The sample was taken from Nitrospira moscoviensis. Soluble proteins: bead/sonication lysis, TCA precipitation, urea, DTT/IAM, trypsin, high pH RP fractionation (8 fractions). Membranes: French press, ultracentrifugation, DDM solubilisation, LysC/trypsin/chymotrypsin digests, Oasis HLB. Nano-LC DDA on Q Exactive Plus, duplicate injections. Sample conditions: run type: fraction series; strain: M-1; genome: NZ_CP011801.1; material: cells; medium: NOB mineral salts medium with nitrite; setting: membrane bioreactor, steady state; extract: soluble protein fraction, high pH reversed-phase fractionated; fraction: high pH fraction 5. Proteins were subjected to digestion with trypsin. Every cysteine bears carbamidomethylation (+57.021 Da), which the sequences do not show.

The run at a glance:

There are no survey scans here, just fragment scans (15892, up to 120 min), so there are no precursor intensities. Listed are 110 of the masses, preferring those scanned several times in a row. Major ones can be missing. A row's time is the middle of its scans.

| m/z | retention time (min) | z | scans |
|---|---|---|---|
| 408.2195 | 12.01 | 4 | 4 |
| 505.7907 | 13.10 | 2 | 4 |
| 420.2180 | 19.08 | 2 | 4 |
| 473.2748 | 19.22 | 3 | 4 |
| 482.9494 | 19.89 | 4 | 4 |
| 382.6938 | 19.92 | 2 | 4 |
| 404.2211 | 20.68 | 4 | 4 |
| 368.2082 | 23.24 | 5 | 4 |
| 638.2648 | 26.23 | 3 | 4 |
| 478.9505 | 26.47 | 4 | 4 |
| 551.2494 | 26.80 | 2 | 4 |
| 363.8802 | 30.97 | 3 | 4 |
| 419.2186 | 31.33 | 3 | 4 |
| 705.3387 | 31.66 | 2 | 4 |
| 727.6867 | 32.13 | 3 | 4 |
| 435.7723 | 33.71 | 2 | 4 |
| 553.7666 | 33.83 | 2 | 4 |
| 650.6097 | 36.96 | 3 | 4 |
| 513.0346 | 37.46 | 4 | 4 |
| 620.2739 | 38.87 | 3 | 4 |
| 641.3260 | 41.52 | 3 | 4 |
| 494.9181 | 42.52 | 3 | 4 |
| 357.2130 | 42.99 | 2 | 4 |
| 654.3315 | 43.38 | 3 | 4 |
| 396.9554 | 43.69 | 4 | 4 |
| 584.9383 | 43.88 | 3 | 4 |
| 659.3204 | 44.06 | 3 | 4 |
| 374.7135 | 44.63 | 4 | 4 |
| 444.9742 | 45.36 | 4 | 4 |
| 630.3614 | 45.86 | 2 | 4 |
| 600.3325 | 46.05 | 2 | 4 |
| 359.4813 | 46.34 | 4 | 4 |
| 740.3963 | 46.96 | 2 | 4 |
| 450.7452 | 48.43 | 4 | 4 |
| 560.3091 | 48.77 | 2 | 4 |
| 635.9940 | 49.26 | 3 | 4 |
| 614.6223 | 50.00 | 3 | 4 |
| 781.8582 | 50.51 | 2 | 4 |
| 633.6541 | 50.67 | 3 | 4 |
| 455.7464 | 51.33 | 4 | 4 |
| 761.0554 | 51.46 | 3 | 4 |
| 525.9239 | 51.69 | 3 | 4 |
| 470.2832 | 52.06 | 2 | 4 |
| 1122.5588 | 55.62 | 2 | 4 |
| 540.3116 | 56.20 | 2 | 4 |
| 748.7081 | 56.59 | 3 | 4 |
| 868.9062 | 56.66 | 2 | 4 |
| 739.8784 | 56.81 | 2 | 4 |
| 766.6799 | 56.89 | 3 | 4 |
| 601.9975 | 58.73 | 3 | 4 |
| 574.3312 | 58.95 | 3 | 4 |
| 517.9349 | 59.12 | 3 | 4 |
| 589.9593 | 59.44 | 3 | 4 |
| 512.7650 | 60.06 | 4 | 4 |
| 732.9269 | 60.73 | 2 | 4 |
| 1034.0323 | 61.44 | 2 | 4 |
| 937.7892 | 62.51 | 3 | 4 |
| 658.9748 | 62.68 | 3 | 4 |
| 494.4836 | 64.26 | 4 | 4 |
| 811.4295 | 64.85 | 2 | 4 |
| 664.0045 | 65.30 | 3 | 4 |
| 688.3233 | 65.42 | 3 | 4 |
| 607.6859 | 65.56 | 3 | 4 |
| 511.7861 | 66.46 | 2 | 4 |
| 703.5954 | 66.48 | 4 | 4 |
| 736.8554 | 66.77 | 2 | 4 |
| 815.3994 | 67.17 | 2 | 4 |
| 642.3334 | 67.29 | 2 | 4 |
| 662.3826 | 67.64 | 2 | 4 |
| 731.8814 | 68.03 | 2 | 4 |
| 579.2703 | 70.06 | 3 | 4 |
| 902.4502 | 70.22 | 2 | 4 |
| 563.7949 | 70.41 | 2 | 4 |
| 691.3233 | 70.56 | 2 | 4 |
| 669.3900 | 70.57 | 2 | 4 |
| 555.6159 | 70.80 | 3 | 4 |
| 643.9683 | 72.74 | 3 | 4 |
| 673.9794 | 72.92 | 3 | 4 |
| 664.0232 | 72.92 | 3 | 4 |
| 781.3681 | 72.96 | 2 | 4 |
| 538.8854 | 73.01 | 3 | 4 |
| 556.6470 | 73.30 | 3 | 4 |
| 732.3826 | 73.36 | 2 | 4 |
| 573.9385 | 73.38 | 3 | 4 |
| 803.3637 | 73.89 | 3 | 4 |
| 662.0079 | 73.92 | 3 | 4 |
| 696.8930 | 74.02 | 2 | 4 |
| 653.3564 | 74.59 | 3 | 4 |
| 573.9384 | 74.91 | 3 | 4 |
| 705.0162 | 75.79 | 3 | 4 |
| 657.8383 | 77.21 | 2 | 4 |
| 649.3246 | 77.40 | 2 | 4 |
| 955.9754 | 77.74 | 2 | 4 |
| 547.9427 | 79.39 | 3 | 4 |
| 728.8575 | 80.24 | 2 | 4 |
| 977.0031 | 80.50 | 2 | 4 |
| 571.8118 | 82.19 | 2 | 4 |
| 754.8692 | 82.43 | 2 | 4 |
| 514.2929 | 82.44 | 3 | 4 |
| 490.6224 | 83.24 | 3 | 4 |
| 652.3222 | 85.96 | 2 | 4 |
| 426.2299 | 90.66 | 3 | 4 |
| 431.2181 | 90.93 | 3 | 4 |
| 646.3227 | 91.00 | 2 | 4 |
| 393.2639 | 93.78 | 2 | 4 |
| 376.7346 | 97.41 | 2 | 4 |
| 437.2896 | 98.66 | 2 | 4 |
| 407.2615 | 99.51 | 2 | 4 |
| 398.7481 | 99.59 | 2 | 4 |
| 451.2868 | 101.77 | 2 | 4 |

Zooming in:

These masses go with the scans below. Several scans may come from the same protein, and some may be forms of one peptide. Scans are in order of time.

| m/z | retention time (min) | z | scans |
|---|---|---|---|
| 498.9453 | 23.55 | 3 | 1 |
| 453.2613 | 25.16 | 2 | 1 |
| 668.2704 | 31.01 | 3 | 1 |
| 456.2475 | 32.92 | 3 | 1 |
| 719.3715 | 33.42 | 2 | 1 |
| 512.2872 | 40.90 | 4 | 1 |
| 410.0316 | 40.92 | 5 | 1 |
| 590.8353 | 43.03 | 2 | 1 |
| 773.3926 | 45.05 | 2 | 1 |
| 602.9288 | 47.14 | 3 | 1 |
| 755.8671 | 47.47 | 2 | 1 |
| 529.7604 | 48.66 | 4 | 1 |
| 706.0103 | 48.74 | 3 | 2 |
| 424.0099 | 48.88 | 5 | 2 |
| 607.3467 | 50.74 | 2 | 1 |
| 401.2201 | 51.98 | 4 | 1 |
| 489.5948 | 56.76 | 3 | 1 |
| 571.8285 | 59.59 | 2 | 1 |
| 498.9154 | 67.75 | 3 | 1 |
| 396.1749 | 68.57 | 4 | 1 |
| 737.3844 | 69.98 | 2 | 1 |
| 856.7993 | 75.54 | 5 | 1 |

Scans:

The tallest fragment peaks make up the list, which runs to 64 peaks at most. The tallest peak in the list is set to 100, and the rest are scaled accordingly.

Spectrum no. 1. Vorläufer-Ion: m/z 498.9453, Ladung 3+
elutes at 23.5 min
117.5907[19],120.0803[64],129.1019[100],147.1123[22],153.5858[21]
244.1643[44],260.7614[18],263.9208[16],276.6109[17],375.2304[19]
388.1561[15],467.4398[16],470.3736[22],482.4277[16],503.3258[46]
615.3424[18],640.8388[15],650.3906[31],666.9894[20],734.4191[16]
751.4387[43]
Match: KGTLNTETFTVRK
ID confidence: 0.90
Lower-ranked matches: nothing close
Explained peaks: y1 +K = 147.1123, y4 +TVR = 503.3258, y5 +F = 650.3906, y6 +T = 751.4387, b6 = 615.3424, y1-H2O = 129.1019, y6-NH3 = 734.4191, imm. F = 120.0803

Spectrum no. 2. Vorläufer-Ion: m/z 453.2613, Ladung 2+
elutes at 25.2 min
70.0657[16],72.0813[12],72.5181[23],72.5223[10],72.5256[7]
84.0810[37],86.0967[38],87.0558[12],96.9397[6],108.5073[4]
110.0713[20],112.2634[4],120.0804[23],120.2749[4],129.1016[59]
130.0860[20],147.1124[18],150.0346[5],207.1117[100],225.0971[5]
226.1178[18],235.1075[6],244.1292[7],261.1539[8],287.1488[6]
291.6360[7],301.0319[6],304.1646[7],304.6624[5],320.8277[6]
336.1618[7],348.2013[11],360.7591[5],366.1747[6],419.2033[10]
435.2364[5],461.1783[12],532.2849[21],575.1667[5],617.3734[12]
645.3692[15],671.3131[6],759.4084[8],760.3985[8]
Match: FRDLLNK
ID confidence: 0.98
Lower-ranked matches: nothing close
Explained peaks: y1 +K = 147.1124, y2 +N = 261.1539, b3 +FRD = 419.2033, b4 +L = 532.2849, b5 +L = 645.3692, b6 +N = 759.4084, y1-H2O = 129.1016, y1-NH3 = 130.0860, y2-NH3 = 244.1292, b2-NH3 = 287.1488, a5 = 617.3734, imm. K-NH3 = 84.0810, imm. L/I = 86.0967, imm. N = 87.0558, imm. F = 120.0804

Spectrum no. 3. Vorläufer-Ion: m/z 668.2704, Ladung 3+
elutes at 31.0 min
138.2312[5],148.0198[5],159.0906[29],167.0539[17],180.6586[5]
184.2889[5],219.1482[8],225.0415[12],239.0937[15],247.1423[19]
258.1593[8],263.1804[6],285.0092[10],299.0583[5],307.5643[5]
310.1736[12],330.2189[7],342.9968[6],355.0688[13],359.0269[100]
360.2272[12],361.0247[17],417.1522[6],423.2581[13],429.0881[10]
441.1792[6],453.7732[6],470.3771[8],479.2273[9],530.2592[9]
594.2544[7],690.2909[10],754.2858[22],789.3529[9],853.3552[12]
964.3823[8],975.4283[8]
Match: CKGCAQCVWVCDNM[Oxidation]AK
ID confidence: 0.90
Lower-ranked matches: nothing close
Explained peaks: y4 = 479.2273, y5 +D = 594.2544, y6 +C = 754.2858, y7 +V = 853.3552, b8 = 964.3823, y5-CH4SO = 530.2592, y6-CH4SO = 690.2909, y7-CH4SO = 789.3529, y8-CH4SO = 975.4283, imm. W = 159.0906

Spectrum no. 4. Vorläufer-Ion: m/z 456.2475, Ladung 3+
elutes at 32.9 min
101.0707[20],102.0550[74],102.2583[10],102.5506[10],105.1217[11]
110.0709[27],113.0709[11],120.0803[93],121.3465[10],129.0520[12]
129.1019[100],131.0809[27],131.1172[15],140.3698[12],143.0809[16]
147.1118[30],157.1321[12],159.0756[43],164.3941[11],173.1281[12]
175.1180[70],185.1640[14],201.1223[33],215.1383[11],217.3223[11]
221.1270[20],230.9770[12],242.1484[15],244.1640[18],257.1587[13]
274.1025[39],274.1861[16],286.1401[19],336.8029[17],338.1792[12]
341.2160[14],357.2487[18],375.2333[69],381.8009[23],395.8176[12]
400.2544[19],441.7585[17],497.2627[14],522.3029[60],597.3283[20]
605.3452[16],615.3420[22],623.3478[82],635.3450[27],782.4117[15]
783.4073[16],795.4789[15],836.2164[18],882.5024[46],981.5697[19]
Against scan 1, this peptide measures about 128.09 Da lighter. Recurring here: scan 1's b6. Shifted by that mass: that scan's y4 to 375.2333 (y3 here), y5 to 522.3029 (y4 here), y6 to 623.3478 (y5 here).
Match: KGTLNTETFTVR
ID confidence: 0.99
Lower-ranked matches: nothing close
Explained peaks: y1 +R = 175.1180, y2 +V = 274.1861, y3 +T = 375.2333, y4 +F = 522.3029, y5 +T = 623.3478, b4 = 400.2544, b6 +NT = 615.3420, y2-NH3 = 257.1587, b6-H2O = 597.3283, imm. E = 102.0550, imm. F = 120.0803

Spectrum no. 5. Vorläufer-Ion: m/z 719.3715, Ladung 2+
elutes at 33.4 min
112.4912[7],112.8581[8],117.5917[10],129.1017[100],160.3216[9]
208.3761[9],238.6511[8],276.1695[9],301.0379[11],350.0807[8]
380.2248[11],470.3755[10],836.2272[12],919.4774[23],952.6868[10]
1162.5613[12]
Match: FKGADPTLTTQMK
ID confidence: 0.60
Lower-ranked matches: nothing close
Explained peaks: y8 = 919.4774, y11 +GAD = 1162.5613, b2 +FK = 276.1695, y1-H2O = 129.1017

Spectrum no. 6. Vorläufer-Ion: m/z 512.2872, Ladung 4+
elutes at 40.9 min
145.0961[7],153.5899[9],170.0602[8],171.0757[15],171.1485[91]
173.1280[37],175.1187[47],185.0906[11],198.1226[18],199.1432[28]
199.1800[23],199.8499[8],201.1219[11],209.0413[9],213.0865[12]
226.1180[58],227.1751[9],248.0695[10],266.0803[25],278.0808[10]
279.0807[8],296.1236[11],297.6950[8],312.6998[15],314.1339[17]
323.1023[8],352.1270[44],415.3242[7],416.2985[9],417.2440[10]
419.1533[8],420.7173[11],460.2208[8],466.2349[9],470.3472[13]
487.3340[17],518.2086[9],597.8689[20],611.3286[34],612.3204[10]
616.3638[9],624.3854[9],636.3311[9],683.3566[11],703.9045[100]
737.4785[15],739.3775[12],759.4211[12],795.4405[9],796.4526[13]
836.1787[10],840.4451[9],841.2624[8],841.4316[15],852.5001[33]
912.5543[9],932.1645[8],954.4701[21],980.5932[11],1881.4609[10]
Match: VVTDPQPDTLKDIHALKR
ID confidence: 0.99
Lower-ranked matches: nothing close
Explained peaks: y1 +R = 175.1187, y3 +LK = 416.2985, y4 +A = 487.3340, y5 +H = 624.3854, y5^2 = 312.6998, y6 +I = 737.4785, y7 +D = 852.5001, y8 +K = 980.5932, y10^2 +TL = 597.8689, y12^2 +PD = 703.9045, b2 +VV = 199.1432, y13-NH3^2 = 759.4211, a2 = 171.1485, int(TDP-H2O) = 296.1236, int(TDP) = 314.1339

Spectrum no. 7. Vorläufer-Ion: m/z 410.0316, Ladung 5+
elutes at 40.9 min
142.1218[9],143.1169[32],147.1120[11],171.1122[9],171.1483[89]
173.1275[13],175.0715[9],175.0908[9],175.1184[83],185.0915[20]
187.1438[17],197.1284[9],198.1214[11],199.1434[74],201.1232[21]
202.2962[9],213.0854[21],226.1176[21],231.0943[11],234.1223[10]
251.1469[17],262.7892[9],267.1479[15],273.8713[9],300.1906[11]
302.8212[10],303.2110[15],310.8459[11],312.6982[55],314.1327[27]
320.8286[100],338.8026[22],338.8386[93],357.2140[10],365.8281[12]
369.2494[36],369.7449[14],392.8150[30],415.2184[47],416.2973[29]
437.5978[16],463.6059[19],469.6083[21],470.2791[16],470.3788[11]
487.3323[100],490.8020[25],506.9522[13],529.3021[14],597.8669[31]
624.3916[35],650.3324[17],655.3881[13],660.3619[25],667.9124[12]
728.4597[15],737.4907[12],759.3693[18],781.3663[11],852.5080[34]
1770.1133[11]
The same neutral mass as scan 6, in a different charge state and at about the same time. Shared peaks include that scan's b2, y1, y3, y4, y5, y5^2, y7 and y10^2.
Match: VVTDPQPDTLKDIHALKR
ID confidence: 0.99
Lower-ranked matches: nothing close
Explained peaks: y1 +R = 175.1184, y2 +K = 303.2110, y3 +L = 416.2973, y4 +A = 487.3323, y5 +H = 624.3916, y5^2 = 312.6982, y7 +DI = 852.5080, y8^2 +K = 490.8020, y10^2 +TL = 597.8669, y11^2 +D = 655.3881, y12^3 +P = 469.6083, b2 +VV = 199.1434, b3 +T = 300.1906, b4 +D = 415.2184, a2 = 171.1483, int(VT-CO) = 173.1275, int(DP-CO) = 185.0915, int(PQ-CO) = 198.1214, int(VT) = 201.1232, int(DP) = 213.0854, int(PQ) = 226.1176, int(TDP) = 314.1327, int(LKD) = 357.2140

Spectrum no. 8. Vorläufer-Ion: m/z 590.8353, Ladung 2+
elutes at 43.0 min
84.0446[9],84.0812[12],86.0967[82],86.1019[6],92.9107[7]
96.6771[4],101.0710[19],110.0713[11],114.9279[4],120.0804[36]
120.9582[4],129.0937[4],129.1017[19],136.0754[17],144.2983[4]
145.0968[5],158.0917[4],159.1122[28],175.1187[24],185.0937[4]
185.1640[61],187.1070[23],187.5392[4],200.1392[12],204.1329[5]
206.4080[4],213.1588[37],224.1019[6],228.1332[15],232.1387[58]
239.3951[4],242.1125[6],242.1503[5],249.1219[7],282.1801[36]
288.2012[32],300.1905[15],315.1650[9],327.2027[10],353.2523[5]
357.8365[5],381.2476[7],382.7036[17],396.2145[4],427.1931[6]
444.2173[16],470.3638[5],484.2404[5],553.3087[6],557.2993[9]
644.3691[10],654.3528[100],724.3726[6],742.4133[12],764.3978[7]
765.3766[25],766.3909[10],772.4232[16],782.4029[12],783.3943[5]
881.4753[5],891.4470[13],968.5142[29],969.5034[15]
Match: LVSVQPLPDGR
ID confidence: 0.99
Lower-ranked matches: nothing close
Explained peaks: y1 +R = 175.1187, y2 +G = 232.1387, y4 +PD = 444.2173, y5 +L = 557.2993, y6 +P = 654.3528, y7 +Q = 782.4029, y8 +V = 881.4753, y9 +S = 968.5142, b2 +LV = 213.1588, b3 +S = 300.1905, y1-NH3 = 158.0917, y4-NH3 = 427.1931, y7-H2O = 764.3978, y7-NH3 = 765.3766, y7-H2O^2 = 382.7036, b3-H2O = 282.1801, b4-H2O = 381.2476, a2 = 185.1640, int(VS-CO) = 159.1122, int(VS) = 187.1070, int(VQ-CO) = 200.1392, int(VQ) = 228.1332, int(SVQ) = 315.1650, imm. Q-NH3 = 84.0446, imm. L/I = 86.0967, imm. Q = 101.0710

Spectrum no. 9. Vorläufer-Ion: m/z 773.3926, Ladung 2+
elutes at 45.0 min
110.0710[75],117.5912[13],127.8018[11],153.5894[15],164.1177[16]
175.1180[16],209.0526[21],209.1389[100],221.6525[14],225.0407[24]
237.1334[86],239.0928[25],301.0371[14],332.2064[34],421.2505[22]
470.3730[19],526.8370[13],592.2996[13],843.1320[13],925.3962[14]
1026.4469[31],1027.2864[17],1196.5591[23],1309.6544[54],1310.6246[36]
Match: HVLAVTQAVCEYR
ID confidence: 0.90
Lower-ranked matches: nothing close
Explained peaks: y1 +R = 175.1180, y7 = 925.3962, y8 +T = 1026.4469, y10 +AV = 1196.5591, y11 +L = 1309.6544, b2 +HV = 237.1334, b4 +LA = 421.2505, b3-H2O = 332.2064, a2 = 209.1389, imm. H = 110.0710

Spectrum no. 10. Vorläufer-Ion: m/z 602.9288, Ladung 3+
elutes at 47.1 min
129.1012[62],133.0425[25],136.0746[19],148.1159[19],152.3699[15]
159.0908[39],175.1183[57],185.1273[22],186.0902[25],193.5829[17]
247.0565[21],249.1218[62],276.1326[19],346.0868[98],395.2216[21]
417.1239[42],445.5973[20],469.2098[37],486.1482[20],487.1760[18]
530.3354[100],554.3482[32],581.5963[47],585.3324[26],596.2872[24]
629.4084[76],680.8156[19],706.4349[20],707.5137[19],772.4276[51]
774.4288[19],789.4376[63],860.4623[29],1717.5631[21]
Match: unidentified

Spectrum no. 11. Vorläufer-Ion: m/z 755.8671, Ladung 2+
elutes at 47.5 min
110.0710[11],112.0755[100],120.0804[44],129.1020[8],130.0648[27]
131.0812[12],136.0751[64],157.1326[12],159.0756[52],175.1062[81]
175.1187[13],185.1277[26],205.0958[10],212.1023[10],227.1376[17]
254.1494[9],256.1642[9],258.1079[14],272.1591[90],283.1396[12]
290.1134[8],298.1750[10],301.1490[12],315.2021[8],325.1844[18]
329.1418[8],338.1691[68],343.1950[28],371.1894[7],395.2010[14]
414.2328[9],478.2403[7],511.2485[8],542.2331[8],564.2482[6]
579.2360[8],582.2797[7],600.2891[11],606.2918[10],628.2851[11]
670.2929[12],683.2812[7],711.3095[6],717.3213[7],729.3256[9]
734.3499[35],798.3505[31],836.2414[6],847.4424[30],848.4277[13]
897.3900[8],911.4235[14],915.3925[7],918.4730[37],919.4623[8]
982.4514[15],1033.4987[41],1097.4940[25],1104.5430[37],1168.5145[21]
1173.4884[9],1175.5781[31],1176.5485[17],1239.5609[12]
Match: SALAADALQQM[Oxidation]GYR
ID confidence: 0.99
Lower-ranked matches: nothing close
Explained peaks: y1 +R = 175.1187, y3 +GY = 395.2010, y4 +M[Oxidation] = 542.2331, y5 +Q = 670.2929, y6 +Q = 798.3505, y7 +L = 911.4235, y9 +DA = 1097.4940, y11 +AA = 1239.5609, b2 +SA = 159.0756, b3 +L = 272.1591, b4 +A = 343.1950, b5 +A = 414.2328, b7 +DA = 600.2891, y4-CH4SO = 478.2403, y5-CH4SO = 606.2918, y6-CH4SO = 734.3499, y8-CH4SO = 918.4730, y9-CH4SO = 1033.4987, y11-CH4SO = 1175.5781, b3-H2O = 254.1494, b4-H2O = 325.1844, b6-H2O = 511.2485, b7-H2O = 582.2797, a2 = 131.0812, a4 = 315.2021, int(ALA) = 256.1642, int(AAD) = 258.1079, int(AADA) = 329.1418, int(LAAD) = 371.1894, imm. Y = 136.0751

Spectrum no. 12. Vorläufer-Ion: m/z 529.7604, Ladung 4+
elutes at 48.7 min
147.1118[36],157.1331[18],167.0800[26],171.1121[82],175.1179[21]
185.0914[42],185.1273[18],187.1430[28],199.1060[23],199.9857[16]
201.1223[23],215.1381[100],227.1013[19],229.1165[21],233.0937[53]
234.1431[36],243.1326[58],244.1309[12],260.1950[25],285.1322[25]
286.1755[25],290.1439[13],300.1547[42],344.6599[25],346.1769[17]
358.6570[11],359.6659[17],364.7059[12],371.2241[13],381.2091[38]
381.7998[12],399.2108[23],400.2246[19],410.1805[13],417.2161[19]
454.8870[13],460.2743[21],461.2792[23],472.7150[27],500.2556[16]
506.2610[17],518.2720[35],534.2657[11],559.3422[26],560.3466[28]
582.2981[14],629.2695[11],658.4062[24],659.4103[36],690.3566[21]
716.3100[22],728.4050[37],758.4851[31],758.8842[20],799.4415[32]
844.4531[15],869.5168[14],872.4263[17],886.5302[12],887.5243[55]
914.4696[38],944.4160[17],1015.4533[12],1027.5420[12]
Match: IEMPEHGGTHIDAPIHFSK
ID confidence: 0.99
Lower-ranked matches: nothing close
Explained peaks: y1 +K = 147.1118, y2 +S = 234.1431, y3 +F = 381.2091, y4 +H = 518.2720, y6 +PI = 728.4050, y6^2 = 364.7059, y7 +A = 799.4415, y7^2 = 400.2246, y8 +D = 914.4696, y9 +I = 1027.5420, y13^2 = 690.3566, y14^2 +H = 758.8842, y14^3 = 506.2610, b2 +IE = 243.1326, y4-H2O = 500.2556, a2 = 215.1381, a3 = 346.1769, int(PIHFS) = 582.2981
Probable co-eluting peptide: AVEVVVAELK (2+), giving b2 = 171.1121, y2 = 260.1950, b3 = 300.1547, y4 = 460.2743, y5 = 559.3422, y6 = 658.4062

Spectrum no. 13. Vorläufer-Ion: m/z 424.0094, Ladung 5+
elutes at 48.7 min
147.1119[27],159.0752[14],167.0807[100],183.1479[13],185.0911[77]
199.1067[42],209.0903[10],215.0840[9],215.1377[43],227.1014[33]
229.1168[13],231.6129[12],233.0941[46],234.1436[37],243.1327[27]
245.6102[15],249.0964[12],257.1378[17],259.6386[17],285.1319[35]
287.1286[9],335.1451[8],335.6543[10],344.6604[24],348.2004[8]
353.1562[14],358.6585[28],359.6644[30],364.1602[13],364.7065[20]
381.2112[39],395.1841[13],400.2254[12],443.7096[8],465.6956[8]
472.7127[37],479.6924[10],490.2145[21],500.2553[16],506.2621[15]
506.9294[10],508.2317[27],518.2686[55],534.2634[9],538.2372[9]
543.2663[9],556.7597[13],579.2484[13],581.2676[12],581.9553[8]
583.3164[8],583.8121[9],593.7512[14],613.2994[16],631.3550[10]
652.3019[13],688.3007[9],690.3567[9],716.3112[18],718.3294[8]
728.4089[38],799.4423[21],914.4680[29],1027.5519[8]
Same neutral mass as scan 12, at another charge and at about the same time. The peaks in common include that scan's y6, y6^2, y7, y7^2, y8, y9, y13^2 and y14^3.
Match: IEMPEHGGTHIDAPIHFSK
ID confidence: 0.99
Lower-ranked matches: nothing close
Explained peaks: y1 +K = 147.1119, y2 +S = 234.1436, y3 +F = 381.2112, y4 +H = 518.2686, y4^2 = 259.6386, y5 +I = 631.3550, y6 +P = 728.4089, y6^2 = 364.7065, y7 +A = 799.4423, y7^2 = 400.2254, y8 +D = 914.4680, y9 +I = 1027.5519, y13^2 = 690.3567, y14^3 +H = 506.2621, b2 +IE = 243.1327, y4-H2O = 500.2553, a2 = 215.1377, int(PIH) = 348.2004, int(HGGT) = 353.1562, int(PEH) = 364.1602, int(PEHGGT) = 579.2484

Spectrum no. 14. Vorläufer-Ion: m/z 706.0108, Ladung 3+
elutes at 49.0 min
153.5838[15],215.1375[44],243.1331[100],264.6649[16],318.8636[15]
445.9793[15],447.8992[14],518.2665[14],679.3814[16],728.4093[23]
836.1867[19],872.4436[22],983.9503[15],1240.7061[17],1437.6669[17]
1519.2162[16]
Same neutral mass as scan 13, in a different charge state and at about the same time. Shared peaks include that scan's b2, y4 and y6.
Match: IEMPEHGGTHIDAPIHFSK
ID confidence: 0.60
Lower-ranked matches: nothing close
Explained peaks: y4 = 518.2665, y6 +PI = 728.4093, b2 +IE = 243.1331, a2 = 215.1375

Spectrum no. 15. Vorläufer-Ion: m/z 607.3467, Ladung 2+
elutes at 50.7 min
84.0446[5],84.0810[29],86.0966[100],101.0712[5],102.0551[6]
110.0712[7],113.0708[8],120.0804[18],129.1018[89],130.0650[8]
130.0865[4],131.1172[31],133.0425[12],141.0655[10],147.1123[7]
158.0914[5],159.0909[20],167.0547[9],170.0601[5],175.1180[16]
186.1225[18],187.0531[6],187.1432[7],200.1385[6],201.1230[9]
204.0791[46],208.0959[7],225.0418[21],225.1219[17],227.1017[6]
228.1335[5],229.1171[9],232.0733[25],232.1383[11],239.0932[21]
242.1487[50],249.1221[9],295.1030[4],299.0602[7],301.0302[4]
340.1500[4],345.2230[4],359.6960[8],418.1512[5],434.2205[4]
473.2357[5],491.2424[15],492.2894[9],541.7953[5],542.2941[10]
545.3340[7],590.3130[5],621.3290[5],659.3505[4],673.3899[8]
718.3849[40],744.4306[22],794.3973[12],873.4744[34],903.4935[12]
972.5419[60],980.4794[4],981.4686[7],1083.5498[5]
Match: IQVEAQSLIGR
ID confidence: 0.99
Lower-ranked matches: nothing close
Explained peaks: y1 +R = 175.1180, y2 +G = 232.1383, y3 +I = 345.2230, y5 +SL = 545.3340, y6 +Q = 673.3899, y7 +A = 744.4306, y8 +E = 873.4744, y9 +V = 972.5419, b2 +IQ = 242.1487, y1-NH3 = 158.0914, y10-H2O^2 = 541.7953, y10-NH3^2 = 542.2941, b2-NH3 = 225.1219, imm. E-H2O = 84.0446, imm. L/I = 86.0966, imm. Q = 101.0712, imm. E = 102.0551
Probable co-eluting peptide: EFKVEANVGKPEVAFR (3+), giving y4 = 492.2894, y5 = 621.3290, y6 = 718.3849, y8 = 903.4935

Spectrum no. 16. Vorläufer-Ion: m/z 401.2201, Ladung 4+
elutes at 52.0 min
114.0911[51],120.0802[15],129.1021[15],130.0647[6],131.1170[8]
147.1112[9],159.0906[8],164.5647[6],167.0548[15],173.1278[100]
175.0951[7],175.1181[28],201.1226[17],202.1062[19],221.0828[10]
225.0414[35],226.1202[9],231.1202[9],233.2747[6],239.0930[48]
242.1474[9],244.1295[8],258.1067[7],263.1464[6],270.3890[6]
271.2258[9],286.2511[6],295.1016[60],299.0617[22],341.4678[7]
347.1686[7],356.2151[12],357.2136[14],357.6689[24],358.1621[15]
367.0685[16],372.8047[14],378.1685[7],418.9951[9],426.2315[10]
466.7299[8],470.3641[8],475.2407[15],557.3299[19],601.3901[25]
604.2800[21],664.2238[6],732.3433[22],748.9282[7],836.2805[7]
Match: KDLSILSLQEYHR
ID confidence: 0.99
Lower-ranked matches: nothing close
Explained peaks: y1 +R = 175.1181, y3 +YH = 475.2407, y4 +E = 604.2800, y5 +Q = 732.3433, y7^2 +SL = 466.7299, b2 +KD = 244.1295, b3 +L = 357.2136, b5 +SI = 557.3299, y5-H2O^2 = 357.6689, y5-NH3^2 = 358.1621, b2-H2O = 226.1202, b4-H2O = 426.2315

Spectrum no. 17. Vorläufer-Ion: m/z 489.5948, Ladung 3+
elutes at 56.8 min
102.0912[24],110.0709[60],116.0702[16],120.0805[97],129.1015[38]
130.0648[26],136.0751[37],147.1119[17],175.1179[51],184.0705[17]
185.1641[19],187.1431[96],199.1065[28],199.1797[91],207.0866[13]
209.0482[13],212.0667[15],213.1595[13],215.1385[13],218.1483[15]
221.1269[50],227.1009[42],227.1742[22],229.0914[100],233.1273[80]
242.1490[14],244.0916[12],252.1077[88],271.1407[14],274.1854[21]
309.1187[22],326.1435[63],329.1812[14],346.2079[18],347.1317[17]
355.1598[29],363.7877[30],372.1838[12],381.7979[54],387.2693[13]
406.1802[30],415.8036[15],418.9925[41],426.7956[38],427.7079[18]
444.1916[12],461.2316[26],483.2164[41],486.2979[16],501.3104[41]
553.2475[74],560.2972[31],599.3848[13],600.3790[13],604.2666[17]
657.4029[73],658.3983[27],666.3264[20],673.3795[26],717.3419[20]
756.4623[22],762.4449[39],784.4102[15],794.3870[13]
Match: HNPGFLQLVDQAK
ID confidence: 0.99
Lower-ranked matches: nothing close
Explained peaks: y1 +K = 147.1119, y2 +A = 218.1483, y3 +Q = 346.2079, y4 +D = 461.2316, y5 +V = 560.2972, y6 +L = 673.3795, b2 +HN = 252.1077, b4 +PG = 406.1802, b5 +F = 553.2475, b6 +L = 666.3264, b7 +Q = 794.3870, y1-H2O = 129.1015, y3-NH3 = 329.1812, y7-NH3 = 784.4102, imm. H = 110.0709, imm. F = 120.0805
Probable co-eluting peptide: LIPEQQVGVNIVR (3+), giving y1 = 175.1179, b2 = 227.1742, y2 = 274.1854, y3 = 387.2693, y4 = 501.3104, y5 = 600.3790, y6 = 657.4029, y7 = 756.4623

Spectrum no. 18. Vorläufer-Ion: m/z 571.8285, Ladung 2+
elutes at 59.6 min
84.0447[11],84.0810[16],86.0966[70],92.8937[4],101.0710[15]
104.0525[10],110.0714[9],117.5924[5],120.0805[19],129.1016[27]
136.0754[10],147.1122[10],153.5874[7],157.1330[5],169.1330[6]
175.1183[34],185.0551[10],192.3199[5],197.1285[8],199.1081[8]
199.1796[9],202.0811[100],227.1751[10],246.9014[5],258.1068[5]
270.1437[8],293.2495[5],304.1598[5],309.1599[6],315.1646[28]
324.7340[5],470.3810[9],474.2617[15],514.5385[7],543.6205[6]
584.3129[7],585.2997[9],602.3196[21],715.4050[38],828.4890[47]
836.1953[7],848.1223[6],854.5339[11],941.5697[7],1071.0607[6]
Match: SNILLQGLER
ID confidence: 0.99
Lower-ranked matches: nothing close
Explained peaks: y1 +R = 175.1183, y2 +E = 304.1598, y4 +GL = 474.2617, y5 +Q = 602.3196, y6 +L = 715.4050, y7 +L = 828.4890, y8 +I = 941.5697, b2 +SN = 202.0811, b3 +I = 315.1646, y5-H2O = 584.3129, y5-NH3 = 585.2997, b2-NH3 = 185.0551, int(IL-CO) = 199.1796, int(IL) = 227.1751, imm. E-H2O = 84.0447, imm. L/I = 86.0966, imm. Q = 101.0710

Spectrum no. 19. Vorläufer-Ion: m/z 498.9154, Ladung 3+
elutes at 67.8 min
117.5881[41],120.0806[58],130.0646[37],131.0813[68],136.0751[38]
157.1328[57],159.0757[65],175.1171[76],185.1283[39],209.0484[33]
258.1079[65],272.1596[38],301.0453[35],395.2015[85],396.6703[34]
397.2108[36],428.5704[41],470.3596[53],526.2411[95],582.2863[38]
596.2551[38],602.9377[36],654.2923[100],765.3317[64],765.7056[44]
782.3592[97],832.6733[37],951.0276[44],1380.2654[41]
Compared with scan 11, this peptide measures about 16.00 Da lighter. The peaks in common include that scan's b2, b3, y1 and y3. Shifted by that mass: scan 11's y4 to 526.2411, y5 to 654.2923, y6 to 782.3592.
Match: SALAADALQQMGYR
ID confidence: 0.99
Lower-ranked matches: nothing close
Explained peaks: y1 +R = 175.1171, y3 +GY = 395.2015, y4 +M = 526.2411, y5 +Q = 654.2923, y6 +Q = 782.3592, b2 +SA = 159.0757, b3 +L = 272.1596, y6-NH3 = 765.3317, b7-H2O = 582.2863, a2 = 131.0813, int(AL-CO) = 157.1328, int(AL) = 185.1283, int(AAD) = 258.1079, imm. Y = 136.0751

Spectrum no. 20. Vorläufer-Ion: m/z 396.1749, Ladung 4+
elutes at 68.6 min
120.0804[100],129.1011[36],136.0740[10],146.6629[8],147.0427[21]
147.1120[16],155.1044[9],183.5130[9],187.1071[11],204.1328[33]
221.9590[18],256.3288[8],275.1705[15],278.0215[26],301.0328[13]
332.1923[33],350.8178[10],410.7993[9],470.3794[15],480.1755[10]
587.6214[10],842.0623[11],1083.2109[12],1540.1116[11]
Match: no confident match

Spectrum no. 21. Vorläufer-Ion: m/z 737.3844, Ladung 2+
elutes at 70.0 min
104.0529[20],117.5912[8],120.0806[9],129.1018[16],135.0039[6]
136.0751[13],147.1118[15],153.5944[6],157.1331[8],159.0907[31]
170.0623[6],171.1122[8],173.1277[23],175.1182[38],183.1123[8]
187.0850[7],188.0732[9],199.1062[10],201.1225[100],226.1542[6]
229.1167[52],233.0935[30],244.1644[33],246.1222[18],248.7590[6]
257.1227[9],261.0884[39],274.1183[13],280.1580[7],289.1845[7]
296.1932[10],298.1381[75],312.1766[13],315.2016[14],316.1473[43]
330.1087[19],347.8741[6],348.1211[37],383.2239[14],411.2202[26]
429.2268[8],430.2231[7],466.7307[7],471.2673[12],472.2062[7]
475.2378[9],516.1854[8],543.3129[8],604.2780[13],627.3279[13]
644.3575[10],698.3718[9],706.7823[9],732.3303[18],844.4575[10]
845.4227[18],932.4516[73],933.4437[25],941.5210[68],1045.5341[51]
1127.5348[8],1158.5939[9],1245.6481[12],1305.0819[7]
Relative to scan 16, the neutral mass is about 128.10 Da lighter. The peaks in common include scan 16's y1, y3, y4, y5 and y7^2. Moved by the same mass: scan 16's b3 to 229.1167 (b2 here), b5 to 429.2268 (b4 here).
Match: DLSILSLQEYHR
ID confidence: 0.99
Lower-ranked matches: nothing close
Explained peaks: y1 +R = 175.1182, y2 +H = 312.1766, y3 +Y = 475.2378, y4 +E = 604.2780, y5 +Q = 732.3303, y6 +L = 845.4227, y7 +S = 932.4516, y7^2 = 466.7307, y8 +L = 1045.5341, y10 +SI = 1245.6481, b2 +DL = 229.1167, b3 +S = 316.1473, b4 +I = 429.2268, b3-H2O = 298.1381, b4-H2O = 411.2202, a2 = 201.1225, imm. Y = 136.0751
Probable co-eluting peptide: MESWPTVTLDAPK (2+), giving y1 = 147.1118, y2 = 244.1644, b2 = 261.0884, y3 = 315.2016, b3 = 348.1211, y4 = 430.2231, y5 = 543.3129, y6 = 644.3575, y9 = 941.5210

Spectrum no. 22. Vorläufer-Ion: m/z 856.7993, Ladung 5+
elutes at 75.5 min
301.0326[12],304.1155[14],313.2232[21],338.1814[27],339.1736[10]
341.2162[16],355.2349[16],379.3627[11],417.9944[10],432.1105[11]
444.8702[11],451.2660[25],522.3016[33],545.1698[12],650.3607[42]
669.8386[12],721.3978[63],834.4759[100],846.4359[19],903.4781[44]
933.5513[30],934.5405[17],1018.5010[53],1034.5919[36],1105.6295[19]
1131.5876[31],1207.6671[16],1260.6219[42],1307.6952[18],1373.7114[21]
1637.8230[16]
Match: none found
A peptide near this m/z would explain some peaks: VGALLELDGPTTEALSK (2+), giving b4 = 341.2162, y9 = 903.4781, y10 = 1018.5010, y11 = 1131.5876, y13 = 1373.7114

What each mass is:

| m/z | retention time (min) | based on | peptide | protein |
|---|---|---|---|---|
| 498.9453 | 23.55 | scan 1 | KGTLNTETFTVRK | rplS |
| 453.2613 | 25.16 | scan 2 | FRDLLNK | carB |
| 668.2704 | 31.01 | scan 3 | CKGCAQCVWVCDNM[Oxidation]AK | forE |
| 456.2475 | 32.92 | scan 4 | KGTLNTETFTVR | rplS |
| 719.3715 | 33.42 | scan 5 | FKGADPTLTTQMK (uncertain) | carB, if the peptide is right |
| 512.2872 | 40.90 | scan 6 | VVTDPQPDTLKDIHALKR | corA |
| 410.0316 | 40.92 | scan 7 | VVTDPQPDTLKDIHALKR | corA |
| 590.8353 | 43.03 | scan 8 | LVSVQPLPDGR | Putative Peptidase S16, lon-like (A0A0K2G8J8) |
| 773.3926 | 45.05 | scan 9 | HVLAVTQAVCEYR | pgm |
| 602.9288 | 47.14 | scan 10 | unassigned | - |
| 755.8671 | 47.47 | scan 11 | SALAADALQQM[Oxidation]GYR | Rhodanese-like protein (A0A0K2GAY3) |
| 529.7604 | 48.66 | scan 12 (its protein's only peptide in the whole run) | IEMPEHGGTHIDAPIHFSK | Putative cyclase (A0A0K2GCQ4) (rests on one peptide) |
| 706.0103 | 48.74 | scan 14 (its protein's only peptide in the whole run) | IEMPEHGGTHIDAPIHFSK (uncertain) | Putative cyclase (A0A0K2GCQ4), if the peptide is right (rests on one peptide) |
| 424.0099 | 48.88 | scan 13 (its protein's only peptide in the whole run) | IEMPEHGGTHIDAPIHFSK | Putative cyclase (A0A0K2GCQ4) (rests on one peptide) |
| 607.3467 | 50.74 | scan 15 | IQVEAQSLIGR | pgm |
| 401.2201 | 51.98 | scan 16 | KDLSILSLQEYHR | carB |
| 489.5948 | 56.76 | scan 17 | HNPGFLQLVDQAK | Rhodanese-like protein (A0A0K2GAY3) |
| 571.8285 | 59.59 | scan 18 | SNILLQGLER | Putative Peptidase S16, lon-like (A0A0K2G8J8) |
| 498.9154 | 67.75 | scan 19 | SALAADALQQMGYR | Rhodanese-like protein (A0A0K2GAY3) |
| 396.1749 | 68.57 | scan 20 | unassigned | - |
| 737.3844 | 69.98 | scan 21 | DLSILSLQEYHR | carB |
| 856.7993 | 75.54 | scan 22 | unassigned | - |

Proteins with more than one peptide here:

- Scans 1 and 4: 2 peptides of Large ribosomal subunit protein bL19 (rplS, A0A0K2GG95). These scans cover residues 50-62 of its 134 residues.
- Scans 2, 16 and 21: 3 peptides of Carbamoyl phosphate synthase large chain (carB, A0A0K2GFT3). These scans cover residues 688-694 and 1070-1082 of its 1084 residues. Scan 5 may belong here too.
- Scans 8 and 18: 2 peptides of Putative Peptidase S16, lon-like (NITMOv2_0466, A0A0K2G8J8). These scans cover residues 95-115 of its 230 residues.
- Scans 9 and 15: 2 peptides of Phosphoglucomutase (pgm, A0A0K2GD12). These scans cover residues 59-71 and 532-542 of its 547 residues.
- Scans 11, 17 and 19: 2 peptides of Rhodanese-like protein (NITMOv2_1688, A0A0K2GAY3). These scans cover residues 3-15 and 88-101 of its 121 residues.